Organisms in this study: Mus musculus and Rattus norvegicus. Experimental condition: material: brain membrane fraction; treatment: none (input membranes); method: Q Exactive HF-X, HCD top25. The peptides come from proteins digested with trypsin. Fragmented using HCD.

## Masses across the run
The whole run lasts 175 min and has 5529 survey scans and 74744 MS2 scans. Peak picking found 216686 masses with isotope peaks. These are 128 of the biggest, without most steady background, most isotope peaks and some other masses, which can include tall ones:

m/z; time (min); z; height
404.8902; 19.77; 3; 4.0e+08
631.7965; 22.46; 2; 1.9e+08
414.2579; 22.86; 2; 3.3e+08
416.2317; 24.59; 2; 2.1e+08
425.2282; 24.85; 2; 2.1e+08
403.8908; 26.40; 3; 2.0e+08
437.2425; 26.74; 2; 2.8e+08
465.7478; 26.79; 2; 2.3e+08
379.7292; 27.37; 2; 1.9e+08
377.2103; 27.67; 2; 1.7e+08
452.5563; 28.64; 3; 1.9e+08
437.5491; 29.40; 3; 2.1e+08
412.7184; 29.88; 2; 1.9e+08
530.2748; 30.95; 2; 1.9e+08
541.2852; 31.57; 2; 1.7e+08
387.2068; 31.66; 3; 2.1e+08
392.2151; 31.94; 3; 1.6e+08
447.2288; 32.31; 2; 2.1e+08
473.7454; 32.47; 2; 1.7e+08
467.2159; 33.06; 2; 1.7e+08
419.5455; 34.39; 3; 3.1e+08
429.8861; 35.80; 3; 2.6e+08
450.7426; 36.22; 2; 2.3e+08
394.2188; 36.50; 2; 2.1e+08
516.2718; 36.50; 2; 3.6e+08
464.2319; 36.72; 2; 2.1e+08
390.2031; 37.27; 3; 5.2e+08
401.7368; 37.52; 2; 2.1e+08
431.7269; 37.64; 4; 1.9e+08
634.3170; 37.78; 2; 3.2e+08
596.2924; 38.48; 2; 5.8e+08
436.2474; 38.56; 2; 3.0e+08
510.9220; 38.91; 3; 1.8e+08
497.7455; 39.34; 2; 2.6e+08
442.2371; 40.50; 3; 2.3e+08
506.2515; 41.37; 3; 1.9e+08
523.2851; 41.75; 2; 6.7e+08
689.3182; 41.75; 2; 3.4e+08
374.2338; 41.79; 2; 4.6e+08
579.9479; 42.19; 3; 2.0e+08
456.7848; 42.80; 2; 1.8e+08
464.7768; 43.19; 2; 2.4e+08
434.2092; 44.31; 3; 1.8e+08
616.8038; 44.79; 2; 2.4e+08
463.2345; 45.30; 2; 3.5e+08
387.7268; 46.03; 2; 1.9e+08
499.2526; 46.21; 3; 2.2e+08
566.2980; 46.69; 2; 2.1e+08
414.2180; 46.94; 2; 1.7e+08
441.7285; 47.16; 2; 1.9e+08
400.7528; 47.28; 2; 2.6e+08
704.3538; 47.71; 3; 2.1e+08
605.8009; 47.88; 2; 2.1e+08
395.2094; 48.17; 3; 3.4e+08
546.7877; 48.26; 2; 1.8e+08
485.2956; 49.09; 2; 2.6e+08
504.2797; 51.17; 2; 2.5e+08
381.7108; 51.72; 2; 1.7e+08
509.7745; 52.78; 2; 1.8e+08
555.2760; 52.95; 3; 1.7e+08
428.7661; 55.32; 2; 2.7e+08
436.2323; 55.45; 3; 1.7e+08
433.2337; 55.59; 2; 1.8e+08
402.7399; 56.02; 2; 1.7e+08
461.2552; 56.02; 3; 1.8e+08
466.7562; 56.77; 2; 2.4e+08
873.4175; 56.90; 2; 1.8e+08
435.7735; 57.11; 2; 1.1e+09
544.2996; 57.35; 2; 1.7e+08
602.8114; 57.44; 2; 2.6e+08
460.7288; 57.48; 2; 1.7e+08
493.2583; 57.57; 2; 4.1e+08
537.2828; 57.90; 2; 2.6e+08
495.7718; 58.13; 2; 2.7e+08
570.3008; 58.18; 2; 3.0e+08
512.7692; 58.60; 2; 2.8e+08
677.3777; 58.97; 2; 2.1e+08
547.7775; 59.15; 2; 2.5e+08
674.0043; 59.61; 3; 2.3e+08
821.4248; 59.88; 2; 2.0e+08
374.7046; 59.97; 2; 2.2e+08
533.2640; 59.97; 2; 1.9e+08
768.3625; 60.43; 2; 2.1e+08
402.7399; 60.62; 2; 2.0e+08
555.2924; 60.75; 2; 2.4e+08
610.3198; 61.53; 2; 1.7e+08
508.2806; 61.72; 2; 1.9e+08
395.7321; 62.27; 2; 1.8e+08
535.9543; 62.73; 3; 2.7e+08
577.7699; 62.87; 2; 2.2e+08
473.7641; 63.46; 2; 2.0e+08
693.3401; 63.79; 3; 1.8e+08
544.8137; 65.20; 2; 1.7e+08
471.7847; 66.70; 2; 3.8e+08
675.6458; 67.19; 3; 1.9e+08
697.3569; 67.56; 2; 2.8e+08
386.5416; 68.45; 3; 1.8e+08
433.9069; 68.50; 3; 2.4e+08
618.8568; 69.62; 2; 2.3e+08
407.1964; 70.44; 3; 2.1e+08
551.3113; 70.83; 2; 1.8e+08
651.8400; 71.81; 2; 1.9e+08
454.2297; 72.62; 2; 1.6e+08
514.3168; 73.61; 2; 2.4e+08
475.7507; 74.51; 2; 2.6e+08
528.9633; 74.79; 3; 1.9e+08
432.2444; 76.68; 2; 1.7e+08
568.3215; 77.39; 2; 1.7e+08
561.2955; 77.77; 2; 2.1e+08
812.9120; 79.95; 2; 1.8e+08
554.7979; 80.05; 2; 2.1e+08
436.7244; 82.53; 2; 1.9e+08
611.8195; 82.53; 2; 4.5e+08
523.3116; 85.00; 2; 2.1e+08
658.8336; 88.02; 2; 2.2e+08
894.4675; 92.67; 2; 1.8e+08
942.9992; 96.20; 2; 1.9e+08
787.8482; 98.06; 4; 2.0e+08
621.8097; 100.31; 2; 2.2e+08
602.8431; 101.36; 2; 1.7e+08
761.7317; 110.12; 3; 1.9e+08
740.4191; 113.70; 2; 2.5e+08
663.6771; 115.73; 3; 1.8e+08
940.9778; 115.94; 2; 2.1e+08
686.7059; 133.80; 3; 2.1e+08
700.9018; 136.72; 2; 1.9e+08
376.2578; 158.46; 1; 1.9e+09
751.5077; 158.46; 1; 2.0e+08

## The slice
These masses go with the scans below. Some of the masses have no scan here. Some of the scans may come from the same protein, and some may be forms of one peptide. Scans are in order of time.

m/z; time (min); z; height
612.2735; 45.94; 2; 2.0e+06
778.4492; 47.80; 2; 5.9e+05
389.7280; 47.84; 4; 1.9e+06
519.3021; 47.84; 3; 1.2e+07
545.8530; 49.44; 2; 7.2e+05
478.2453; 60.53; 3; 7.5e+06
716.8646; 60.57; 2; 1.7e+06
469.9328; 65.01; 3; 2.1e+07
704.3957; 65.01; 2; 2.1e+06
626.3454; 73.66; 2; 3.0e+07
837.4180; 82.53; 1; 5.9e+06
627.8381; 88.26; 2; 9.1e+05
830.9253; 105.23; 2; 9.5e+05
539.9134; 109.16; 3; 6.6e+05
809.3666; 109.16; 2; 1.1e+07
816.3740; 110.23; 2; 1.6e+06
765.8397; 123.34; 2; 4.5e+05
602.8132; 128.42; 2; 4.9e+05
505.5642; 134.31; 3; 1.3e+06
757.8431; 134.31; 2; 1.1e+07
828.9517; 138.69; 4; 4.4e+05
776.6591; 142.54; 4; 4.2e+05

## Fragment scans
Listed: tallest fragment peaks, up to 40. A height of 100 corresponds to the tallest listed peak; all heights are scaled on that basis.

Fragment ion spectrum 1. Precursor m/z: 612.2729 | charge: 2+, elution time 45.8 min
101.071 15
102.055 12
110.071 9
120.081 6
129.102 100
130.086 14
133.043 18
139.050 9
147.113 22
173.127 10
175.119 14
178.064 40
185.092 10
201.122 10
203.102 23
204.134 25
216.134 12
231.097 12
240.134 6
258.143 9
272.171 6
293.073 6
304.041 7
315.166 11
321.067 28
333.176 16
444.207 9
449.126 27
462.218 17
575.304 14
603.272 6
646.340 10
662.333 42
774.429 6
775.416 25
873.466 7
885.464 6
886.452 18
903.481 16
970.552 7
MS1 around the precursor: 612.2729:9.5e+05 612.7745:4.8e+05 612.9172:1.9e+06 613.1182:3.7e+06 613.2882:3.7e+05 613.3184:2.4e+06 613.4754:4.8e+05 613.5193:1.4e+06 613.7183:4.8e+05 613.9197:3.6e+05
Ranked matches:
1. C(cam)C(cam)QISIEEGK, near certain
Peak labels: imm Q (101.071) | imm E (102.055) | y1-18 (129.102) | y1-17 (130.086) | a1 (133.043) | y1 (147.113) | internal IS-28 (173.127) | internal IS (201.122) | y2 (204.134) | a2 (293.073) | y3-18 (315.166) | b2 (321.067) | y3 (333.176) | y4-18 (444.207) | b3 (449.126) | y4 (462.218) | y5 (575.304) | prec-18^2+ (603.272) | y6 (662.333) | y7 (775.416) | y8-18 (885.464) | y8-17 (886.452) | y8 (903.481)

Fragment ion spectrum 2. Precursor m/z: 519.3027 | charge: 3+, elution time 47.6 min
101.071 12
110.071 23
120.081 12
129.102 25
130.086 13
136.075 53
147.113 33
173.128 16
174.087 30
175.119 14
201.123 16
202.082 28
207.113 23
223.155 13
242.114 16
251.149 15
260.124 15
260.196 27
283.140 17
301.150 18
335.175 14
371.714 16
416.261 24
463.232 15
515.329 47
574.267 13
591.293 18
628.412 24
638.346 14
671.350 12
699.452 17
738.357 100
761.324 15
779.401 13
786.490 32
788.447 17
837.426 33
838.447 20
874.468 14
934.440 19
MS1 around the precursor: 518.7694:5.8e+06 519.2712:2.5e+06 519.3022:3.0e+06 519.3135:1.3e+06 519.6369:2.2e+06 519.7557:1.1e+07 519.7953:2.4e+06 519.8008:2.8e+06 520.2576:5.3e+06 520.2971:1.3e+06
Ranked matches:
1. RKQEEVSAIVIQR, very likely
Peak labels: imm Q (101.071) | y1 (175.119) | y3 (416.261) | y4 (515.329) | y5 (628.412) | b5 (671.350) | y6 (699.452) | y7 (786.490)

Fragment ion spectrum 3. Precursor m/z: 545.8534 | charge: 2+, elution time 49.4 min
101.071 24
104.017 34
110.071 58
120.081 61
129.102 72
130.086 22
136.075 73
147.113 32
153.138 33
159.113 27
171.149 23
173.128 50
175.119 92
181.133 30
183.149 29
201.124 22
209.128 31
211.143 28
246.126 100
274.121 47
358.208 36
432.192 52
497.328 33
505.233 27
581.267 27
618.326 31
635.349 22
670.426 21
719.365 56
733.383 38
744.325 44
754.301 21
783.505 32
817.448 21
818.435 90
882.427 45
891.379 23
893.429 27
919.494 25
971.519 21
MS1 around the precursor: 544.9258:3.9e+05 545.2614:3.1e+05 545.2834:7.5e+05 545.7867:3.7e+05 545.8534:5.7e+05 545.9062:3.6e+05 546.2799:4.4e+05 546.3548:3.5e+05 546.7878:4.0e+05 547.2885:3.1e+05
Ranked matches:
1. PPLLIAKPNK, very likely
Peak labels: y1-18 (129.102) | y1-17 (130.086) | y1 (147.113) | y3 (358.208) | y9^2+ (497.328) | y6 (670.426) | y7 (783.505)

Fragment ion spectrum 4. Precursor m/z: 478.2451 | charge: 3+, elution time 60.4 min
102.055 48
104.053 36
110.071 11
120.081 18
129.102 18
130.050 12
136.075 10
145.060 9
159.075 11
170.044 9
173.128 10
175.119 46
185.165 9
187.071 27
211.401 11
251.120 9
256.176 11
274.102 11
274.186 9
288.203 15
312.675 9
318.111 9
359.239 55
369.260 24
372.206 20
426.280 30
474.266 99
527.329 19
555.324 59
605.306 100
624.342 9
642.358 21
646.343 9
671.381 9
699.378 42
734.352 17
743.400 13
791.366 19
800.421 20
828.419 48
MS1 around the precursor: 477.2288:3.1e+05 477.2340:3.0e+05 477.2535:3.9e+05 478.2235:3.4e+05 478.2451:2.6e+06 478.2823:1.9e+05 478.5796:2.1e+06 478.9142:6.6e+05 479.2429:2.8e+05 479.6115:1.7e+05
Ranked matches:
1. RVLGESGEMDALR, near certain
Peak labels: imm E (102.055) | imm M (104.053) | b2-17^2+ (120.081) | internal SG (145.060) | internal GE-28 (159.075) | y1 (175.119) | internal GE (187.071) | b2 (256.176) | internal GES (274.102) | y2 (288.203) | b6-18^2+ (312.675) | internal GEM (318.111) | y3 (359.239) | b3 (369.260) | b4 (426.280) | y4 (474.266) | a5 (527.329) | b5 (555.324) | y5 (605.306) | b6-18 (624.342) | b6 (642.358) | a7 (671.381) | b7 (699.378) | y6 (734.352) | y7 (791.366) | a8 (800.421) | b8 (828.419)

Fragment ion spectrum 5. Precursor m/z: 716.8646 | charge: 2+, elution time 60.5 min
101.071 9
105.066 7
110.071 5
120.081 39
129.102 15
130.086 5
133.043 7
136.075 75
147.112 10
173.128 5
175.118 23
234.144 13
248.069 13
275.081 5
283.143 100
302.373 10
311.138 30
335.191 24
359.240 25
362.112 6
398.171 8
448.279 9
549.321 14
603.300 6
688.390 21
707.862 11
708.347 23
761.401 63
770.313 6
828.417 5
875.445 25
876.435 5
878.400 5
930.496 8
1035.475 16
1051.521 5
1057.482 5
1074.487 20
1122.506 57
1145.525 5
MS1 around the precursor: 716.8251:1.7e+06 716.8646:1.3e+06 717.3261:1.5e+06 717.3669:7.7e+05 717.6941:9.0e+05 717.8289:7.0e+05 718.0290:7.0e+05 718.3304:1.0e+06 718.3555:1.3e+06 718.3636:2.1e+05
The same neutral mass as scan 4, in a different charge state and at about the same time. Shared peaks include that scan's b8, y1 and y3.
Ranked matches:
1. RVLGESGEMDALR, very likely
Peak labels: y1 (175.118) | y3 (359.240) | prec-18^2+ (707.862) | prec-17^2+ (708.347) | b8 (828.417) | y8 (878.400) | b10 (1074.487) | b11 (1145.525)
Probably mixed in: YFSC(cam)NPDTITSK (2+, m/z 716.82): y1 (147.112) | y2 (234.144) | b2 (311.138) | y3 (335.191) | b3 (398.171) | y4 (448.279) | y5 (549.321) | y7 (761.401) | y8 (875.445) | y9 (1035.475) | y10 (1122.506)

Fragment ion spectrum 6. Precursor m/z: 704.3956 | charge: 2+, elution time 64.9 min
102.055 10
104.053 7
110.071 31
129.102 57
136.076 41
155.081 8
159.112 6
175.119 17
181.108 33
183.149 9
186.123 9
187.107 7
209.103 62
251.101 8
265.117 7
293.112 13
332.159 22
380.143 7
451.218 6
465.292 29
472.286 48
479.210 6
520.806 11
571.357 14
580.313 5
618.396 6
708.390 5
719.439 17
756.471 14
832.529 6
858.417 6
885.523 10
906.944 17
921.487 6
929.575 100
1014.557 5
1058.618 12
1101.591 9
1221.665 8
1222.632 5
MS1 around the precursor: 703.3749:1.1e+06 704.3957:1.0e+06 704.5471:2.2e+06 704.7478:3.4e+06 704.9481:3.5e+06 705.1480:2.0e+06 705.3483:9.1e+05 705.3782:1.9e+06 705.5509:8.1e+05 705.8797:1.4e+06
Ranked matches:
1. VSYEPITTTLKR, near certain
Peak labels: imm E (102.055) | imm Y (136.076) | a2 (159.112) | y1 (175.119) | b2 (187.107) | internal SY (251.101) | internal YE-28 (265.117) | internal YE (293.112) | b3-18 (332.159) | internal SYE (380.143) | a4 (451.218) | y8^2+ (465.292) | b4 (479.210) | y9-18^2+ (520.806) | y5 (618.396) | y6 (719.439) | y7 (832.529) | y8 (929.575) | y9 (1058.618)

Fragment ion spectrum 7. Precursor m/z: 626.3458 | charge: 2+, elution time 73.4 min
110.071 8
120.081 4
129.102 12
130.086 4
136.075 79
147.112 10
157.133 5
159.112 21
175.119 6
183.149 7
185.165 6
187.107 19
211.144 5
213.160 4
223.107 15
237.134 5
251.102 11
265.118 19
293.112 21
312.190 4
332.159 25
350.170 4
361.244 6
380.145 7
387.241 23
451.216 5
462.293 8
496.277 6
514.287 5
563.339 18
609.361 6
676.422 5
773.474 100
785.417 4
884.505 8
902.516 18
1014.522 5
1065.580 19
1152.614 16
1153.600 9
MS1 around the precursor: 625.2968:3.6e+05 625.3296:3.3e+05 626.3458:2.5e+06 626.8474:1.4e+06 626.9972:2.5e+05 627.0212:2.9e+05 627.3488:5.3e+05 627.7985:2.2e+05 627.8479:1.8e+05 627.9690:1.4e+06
Compared with scan 6, this peptide measures about 156.10 Da lighter. Shared peaks include that scan's b2. Shifted by that mass, divided by the ion's charge: that scan's y5 to 462.293 (y4 here), y6 to 563.339 (y5 here), y7 to 676.422 (y6 here), y8 to 773.474 (y7 here), y8^2+ to 387.241 (y7^2+ here).
Ranked matches:
1. VSYEPITTTLK, near certain
Peak labels: y1-18 (129.102) | y1-17 (130.086) | imm Y (136.075) | y1 (147.112) | a2 (159.112) | internal PI-28 (183.149) | b2 (187.107) | internal PI (211.144) | internal SY-28 (223.107) | internal SY (251.102) | internal YE-28 (265.118) | internal YE (293.112) | internal PIT (312.190) | b3-18 (332.159) | b3 (350.170) | y3 (361.244) | internal SYE (380.145) | y7^2+ (387.241) | y4 (462.293) | internal PITTT (514.287) | y5 (563.339) | y6 (676.422) | y7 (773.474) | y8-18 (884.505) | y8 (902.516) | y9 (1065.580) | y10 (1152.614) | y10 13C (1153.600)

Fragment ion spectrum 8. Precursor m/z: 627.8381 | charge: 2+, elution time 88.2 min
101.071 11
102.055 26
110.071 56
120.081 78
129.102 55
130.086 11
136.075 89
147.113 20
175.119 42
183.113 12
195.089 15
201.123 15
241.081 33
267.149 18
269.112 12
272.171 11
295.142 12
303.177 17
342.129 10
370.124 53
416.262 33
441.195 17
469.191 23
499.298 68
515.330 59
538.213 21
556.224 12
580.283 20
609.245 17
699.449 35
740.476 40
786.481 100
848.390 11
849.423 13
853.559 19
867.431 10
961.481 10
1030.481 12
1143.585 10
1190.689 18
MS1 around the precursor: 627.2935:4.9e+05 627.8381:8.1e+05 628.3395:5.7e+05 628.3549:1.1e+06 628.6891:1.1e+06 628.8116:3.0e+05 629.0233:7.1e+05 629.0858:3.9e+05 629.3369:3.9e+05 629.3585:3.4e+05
Relative to scan 2, this peptide measures about 301.22 Da lighter. Shared peaks include that scan's y1, y3, y4, y6 and y7. Shifted by that mass: that scan's b5 to 370.124 (b3 here).
Ranked matches:
1. (pyro)-QEEVSAIVIQR, near certain
Peak labels: imm Q (101.071) | imm E (102.055) | y1 (175.119) | b2 (241.081) | y2 (303.177) | a3 (342.129) | b3 (370.124) | y3 (416.262) | a4 (441.195) | b4 (469.191) | y4 (515.330) | b5-18 (538.213) | b5 (556.224) | b6-18 (609.245) | y6 (699.449) | y7 (786.481)
Probably mixed in: HGLANSISSYLIKPVQR (3+, m/z 628.35): b2 (195.089) | y4 (499.298) | b6 (580.283) | y6 (740.476) | y7 (853.559) | b9 (867.431) | b10 (1030.481) | b11 (1143.585) | y10 (1190.689)

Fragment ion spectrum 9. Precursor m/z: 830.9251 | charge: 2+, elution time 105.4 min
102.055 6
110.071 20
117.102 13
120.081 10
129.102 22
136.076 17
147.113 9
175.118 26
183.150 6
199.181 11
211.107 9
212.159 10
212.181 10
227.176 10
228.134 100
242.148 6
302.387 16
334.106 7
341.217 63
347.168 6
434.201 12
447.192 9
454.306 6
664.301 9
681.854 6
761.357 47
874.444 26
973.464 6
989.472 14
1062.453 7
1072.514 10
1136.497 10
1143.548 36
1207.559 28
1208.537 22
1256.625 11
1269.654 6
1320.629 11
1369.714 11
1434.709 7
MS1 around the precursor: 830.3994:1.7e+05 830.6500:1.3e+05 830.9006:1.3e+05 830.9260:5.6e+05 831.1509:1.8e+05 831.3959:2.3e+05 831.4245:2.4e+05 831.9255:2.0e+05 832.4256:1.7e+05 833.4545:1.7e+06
Ranked matches:
1. VQLIAM(ox)DLPMVSGDR, near certain
Peak labels: y1 (175.118) | internal LI-28 (199.181) | b2-17 (211.107) | internal LI (227.176) | b2 (228.134) | internal QL (242.148) | internal AM(ox)D (334.106) | b3 (341.217) | y3 (347.168) | y4 (434.201) | internal IAM(ox)D (447.192) | b4 (454.306) | y6 (664.301) | y7 (761.357) | y8 (874.444) | y9 (989.472) | y10-64 (1072.514) | y10 (1136.497) | y11-64 (1143.548) | y11 (1207.559) | y12-64 (1256.625) | y12 (1320.629) | y13-64 (1369.714)

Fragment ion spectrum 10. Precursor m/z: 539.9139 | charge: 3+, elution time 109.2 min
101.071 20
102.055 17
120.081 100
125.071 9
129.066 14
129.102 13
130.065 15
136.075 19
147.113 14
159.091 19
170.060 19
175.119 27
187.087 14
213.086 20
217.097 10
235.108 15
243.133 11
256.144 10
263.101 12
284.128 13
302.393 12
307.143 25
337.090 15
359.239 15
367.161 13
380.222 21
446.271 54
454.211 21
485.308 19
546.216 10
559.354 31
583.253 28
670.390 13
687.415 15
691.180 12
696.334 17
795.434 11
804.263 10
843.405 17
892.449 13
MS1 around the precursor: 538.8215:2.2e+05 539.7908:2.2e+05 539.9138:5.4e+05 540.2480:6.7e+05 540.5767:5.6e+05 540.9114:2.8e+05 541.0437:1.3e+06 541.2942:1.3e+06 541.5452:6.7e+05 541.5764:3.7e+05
Ranked matches:
1. FDPDATQFIEFC(cam)K, near certain
Peak labels: imm Q (101.071) | imm E (102.055) | imm F (120.081) | y1-18 (129.102) | y1 (147.113) | a2 (235.108) | b2 (263.101) | internal PDA (284.128) | y2 (307.143) | y3 (454.211) | b5 (546.216) | y4 (583.253) | y5 (696.334) | y6 (843.405)

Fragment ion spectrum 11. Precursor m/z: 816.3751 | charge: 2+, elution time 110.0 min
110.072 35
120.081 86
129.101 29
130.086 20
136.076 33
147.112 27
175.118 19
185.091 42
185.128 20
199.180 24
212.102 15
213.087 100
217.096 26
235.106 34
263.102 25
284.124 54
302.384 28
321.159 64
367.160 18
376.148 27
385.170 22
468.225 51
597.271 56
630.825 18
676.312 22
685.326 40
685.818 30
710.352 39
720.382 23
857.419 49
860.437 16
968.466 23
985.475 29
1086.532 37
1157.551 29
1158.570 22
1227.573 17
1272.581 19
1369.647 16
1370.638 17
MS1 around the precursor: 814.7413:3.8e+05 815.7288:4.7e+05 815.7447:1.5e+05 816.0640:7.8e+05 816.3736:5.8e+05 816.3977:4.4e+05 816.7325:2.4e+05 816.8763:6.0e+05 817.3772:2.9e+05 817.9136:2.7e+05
Compared with scan 10, the neutral mass is about 14.02 Da heavier. Shared peaks include scan 10's b2 and y1. Shifted by that mass: that scan's y2 to 321.159, y3 to 468.225, y4 to 597.271, y5 to 710.352, y6 to 857.419.
Ranked matches:
1. FDPDATQFIEFC(pam)K, very likely
Peak labels: imm F (120.081) | y1-18 (129.101) | y1-17 (130.086) | y1 (147.112) | internal DP-28 (185.091) | internal DP (213.087) | a2 (235.106) | b2 (263.102) | internal PDA (284.124) | y2 (321.159) | internal PDAT (385.170) | y3 (468.225) | y4 (597.271) | y11-18^2+ (676.312) | y11^2+ (685.326) | y11^2+ 13C (685.818) | y5 (710.352) | y6 (857.419) | y7-17 (968.466) | y7 (985.475) | y8 (1086.532) | y9 (1157.551) | y9 13C (1158.570) | y10 (1272.581) | y11 (1369.647) | y11 13C (1370.638)

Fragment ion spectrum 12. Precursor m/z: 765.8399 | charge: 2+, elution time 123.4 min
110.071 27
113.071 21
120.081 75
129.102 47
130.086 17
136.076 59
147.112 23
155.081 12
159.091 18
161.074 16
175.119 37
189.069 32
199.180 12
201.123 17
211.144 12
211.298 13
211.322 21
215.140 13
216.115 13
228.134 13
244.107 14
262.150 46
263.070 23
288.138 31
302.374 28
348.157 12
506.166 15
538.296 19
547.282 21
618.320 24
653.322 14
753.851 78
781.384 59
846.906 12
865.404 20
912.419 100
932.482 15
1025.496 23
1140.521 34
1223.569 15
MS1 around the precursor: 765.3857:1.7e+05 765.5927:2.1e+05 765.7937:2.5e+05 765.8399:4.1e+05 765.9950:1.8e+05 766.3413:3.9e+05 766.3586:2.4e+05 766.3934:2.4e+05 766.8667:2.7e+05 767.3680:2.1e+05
Ranked matches:
1. GWM(ox)DIMYAAVDSR, near certain
Peak labels: imm Y (136.076) | imm W (159.091) | y1 (175.119) | a2 (216.115) | b2 (244.107) | y2 (262.150) | internal M(ox)D (263.070) | b4 (506.166) | y5 (547.282) | y6 (618.320) | y7 (781.384) | y8 (912.419) | y9 (1025.496) | y10 (1140.521) | y11-64 (1223.569)

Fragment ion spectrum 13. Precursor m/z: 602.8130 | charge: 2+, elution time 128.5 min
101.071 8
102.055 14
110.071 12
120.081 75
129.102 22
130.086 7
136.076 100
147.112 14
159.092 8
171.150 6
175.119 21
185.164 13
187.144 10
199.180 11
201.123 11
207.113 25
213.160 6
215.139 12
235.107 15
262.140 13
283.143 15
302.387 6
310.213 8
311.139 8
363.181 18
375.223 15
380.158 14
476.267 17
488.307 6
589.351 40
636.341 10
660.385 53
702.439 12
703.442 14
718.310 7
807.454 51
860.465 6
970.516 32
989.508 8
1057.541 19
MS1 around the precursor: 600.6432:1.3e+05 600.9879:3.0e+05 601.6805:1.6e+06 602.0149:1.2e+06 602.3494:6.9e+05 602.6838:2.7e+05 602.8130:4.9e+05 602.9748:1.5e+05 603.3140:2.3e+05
Ranked matches:
1. FSYFALIGMR, near certain
Peak labels: imm F (120.081) | imm Y (136.076) | y1 (175.119) | a2 (207.113) | b2 (235.107) | internal YF-28 (283.143) | internal YF (311.139) | y3 (363.181) | b3-18 (380.158) | y4 (476.267) | y5 (589.351) | y6 (660.385) | y7 (807.454) | y8 (970.516) | y9 (1057.541)

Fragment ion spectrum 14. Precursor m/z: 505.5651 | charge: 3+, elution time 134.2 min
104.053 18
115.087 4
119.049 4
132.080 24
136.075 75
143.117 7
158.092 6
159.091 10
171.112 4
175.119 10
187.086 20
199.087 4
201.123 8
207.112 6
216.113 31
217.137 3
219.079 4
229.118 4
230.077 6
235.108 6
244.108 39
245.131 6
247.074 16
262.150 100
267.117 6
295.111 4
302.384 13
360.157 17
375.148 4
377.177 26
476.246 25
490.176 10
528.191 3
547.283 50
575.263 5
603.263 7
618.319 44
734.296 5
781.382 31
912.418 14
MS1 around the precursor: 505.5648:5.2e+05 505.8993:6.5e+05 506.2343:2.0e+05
Relative to scan 12, this peptide measures about 15.99 Da lighter. Recurring here: that scan's b2, y1, y2, y5, y6, y7 and y8. Shifted by that mass: scan 12's b4 to 490.176.
Ranked matches:
1. GWMDIMYAAVDSR, near certain
Peak labels: imm M (104.053) | imm Y (136.075) | internal AV-28 (143.117) | y1-17 (158.092) | imm W (159.091) | internal AV (171.112) | y1 (175.119) | internal DI-28 (201.123) | internal YA-28 (207.112) | a2 (216.113) | internal IM-28 (217.137) | internal MD-28 (219.079) | internal DI (229.118) | internal YA (235.108) | b2 (244.108) | internal IM (245.131) | internal MD (247.074) | y2 (262.150) | internal MY-28 (267.117) | internal MY (295.111) | internal MDI (360.157) | b3 (375.148) | y3 (377.177) | y4 (476.246) | b4 (490.176) | y5 (547.283) | a5 (575.263) | b5 (603.263) | y6 (618.319) | b6 (734.296) | y7 (781.382) | y8 (912.418)

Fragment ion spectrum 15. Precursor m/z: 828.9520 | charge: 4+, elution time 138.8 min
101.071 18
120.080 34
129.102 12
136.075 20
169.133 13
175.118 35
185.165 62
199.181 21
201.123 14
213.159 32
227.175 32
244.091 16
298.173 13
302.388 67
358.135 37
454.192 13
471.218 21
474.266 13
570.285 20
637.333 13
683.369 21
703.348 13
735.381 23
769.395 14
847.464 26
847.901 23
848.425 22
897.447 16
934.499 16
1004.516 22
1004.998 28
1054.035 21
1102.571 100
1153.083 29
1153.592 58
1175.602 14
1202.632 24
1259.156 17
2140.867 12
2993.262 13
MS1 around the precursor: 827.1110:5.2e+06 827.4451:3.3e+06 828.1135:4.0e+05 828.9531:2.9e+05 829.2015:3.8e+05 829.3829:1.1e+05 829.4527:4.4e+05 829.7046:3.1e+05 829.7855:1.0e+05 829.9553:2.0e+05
Ranked matches:
1. LVNDQIILVTPVTIVHEIDHESPLYALDR, near certain
Peak labels: imm Q (101.071) | imm Y (136.075) | y1 (175.118) | a2 (185.165) | internal II-28 (199.181) | internal VT (201.123) | b2 (213.159) | internal II (227.175) | internal DQ (244.091) | internal VTP (298.173) | internal NDQ (358.135) | internal NDQI (471.218) | y4 (474.266) | b5 (570.285) | y5 (637.333) | b6 (683.369) | y19^3+ (735.381) | y7 (847.464) | y14^2+ (847.901) | y15^2+ (897.447) | y8 (934.499) | y17^2+ (1004.516) | y18^2+ (1054.035) | y19^2+ (1102.571) | y20^2+ (1153.083) | y20^2+ 13C (1153.592) | y21^2+ (1202.632) | y22^2+ (1259.156)

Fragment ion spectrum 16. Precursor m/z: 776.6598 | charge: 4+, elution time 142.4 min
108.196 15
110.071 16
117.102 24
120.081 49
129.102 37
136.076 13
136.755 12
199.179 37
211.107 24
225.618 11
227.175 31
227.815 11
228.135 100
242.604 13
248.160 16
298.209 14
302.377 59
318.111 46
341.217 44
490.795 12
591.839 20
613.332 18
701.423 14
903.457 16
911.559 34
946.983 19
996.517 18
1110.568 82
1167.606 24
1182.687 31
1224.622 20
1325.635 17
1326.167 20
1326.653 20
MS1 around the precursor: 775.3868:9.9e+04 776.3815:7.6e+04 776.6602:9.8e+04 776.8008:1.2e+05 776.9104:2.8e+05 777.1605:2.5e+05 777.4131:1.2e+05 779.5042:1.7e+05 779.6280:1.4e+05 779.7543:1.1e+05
Ranked matches:
1. VQLIAMDLPMVSGDRIHC(cam)LDILFAFTK, very likely
Peak labels: imm H (110.071) | imm F (120.081) | y1-18 (129.102) | internal LI-28 (199.179) | b2-17 (211.107) | internal LI (227.175) | b2 (228.135) | y2 (248.160) | internal LIA (298.209) | internal AMD (318.111) | b3 (341.217) | y5 (613.332) | y15^2+ (903.457) | y16^2+ (946.983) | y17^2+ (996.517) | y19^2+ (1110.568) | y21^2+ (1224.622)

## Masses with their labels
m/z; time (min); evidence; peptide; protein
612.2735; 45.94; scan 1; C(cam)C(cam)QISIEEGK; Scn2a
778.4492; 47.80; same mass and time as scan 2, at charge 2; RKQEEVSAIVIQR; Scn2a
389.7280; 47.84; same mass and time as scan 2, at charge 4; RKQEEVSAIVIQR; Scn2a
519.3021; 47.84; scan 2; RKQEEVSAIVIQR; Scn2a
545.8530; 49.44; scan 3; PPLLIAKPNK; Scn2a (or a close relative)
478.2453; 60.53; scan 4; RVLGESGEMDALR; Scn2a (or a close relative)
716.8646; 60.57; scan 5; RVLGESGEMDALR; Scn2a (or a close relative)
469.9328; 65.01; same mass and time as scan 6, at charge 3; VSYEPITTTLKR; Scn2a (or a close relative)
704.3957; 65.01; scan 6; VSYEPITTTLKR; Scn2a (or a close relative)
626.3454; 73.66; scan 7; VSYEPITTTLK; Scn2a (or a close relative)
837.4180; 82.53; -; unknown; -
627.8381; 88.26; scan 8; (pyro)-QEEVSAIVIQR; Scn2a
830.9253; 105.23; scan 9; VQLIAM(ox)DLPMVSGDR; Scn2a (or a close relative)
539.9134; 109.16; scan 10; FDPDATQFIEFC(cam)K; Scn2a (or a close relative)
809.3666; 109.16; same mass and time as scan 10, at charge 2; FDPDATQFIEFC(cam)K; Scn2a (or a close relative)
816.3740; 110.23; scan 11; FDPDATQFIEFC(pam)K; Scn2a (or a close relative)
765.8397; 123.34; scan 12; GWM(ox)DIMYAAVDSR; Scn2a (or a close relative)
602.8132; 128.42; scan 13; FSYFALIGMR; Kcnj16
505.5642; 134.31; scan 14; GWMDIMYAAVDSR; Scn2a (or a close relative)
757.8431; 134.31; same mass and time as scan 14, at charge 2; GWMDIMYAAVDSR; Scn2a (or a close relative)
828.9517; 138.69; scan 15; LVNDQIILVTPVTIVHEIDHESPLYALDR; Kcnj16
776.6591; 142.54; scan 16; VQLIAMDLPMVSGDRIHC(cam)LDILFAFTK; Scn2a (or a close relative)

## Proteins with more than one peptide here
- Scans 1, 2, 3, 4, 5, 6, 7, 8, 9, 10, 11, 12, 14 and 16: 11 peptides of Sodium channel protein type 2 subunit alpha (Scn2a, B1AWN6). These scans cover residues 1182-1191, 1424-1436, 1806-1818, 1828-1877 and 1892-1915 of its 2006 residues. 8 of the peptides could also come from a close relative.
- Scans 13 and 15: 2 peptides of Inward rectifier potassium channel 16 (Kcnj16, Q9Z307). These scans cover residues 184-193 and 240-268 of its 419 residues.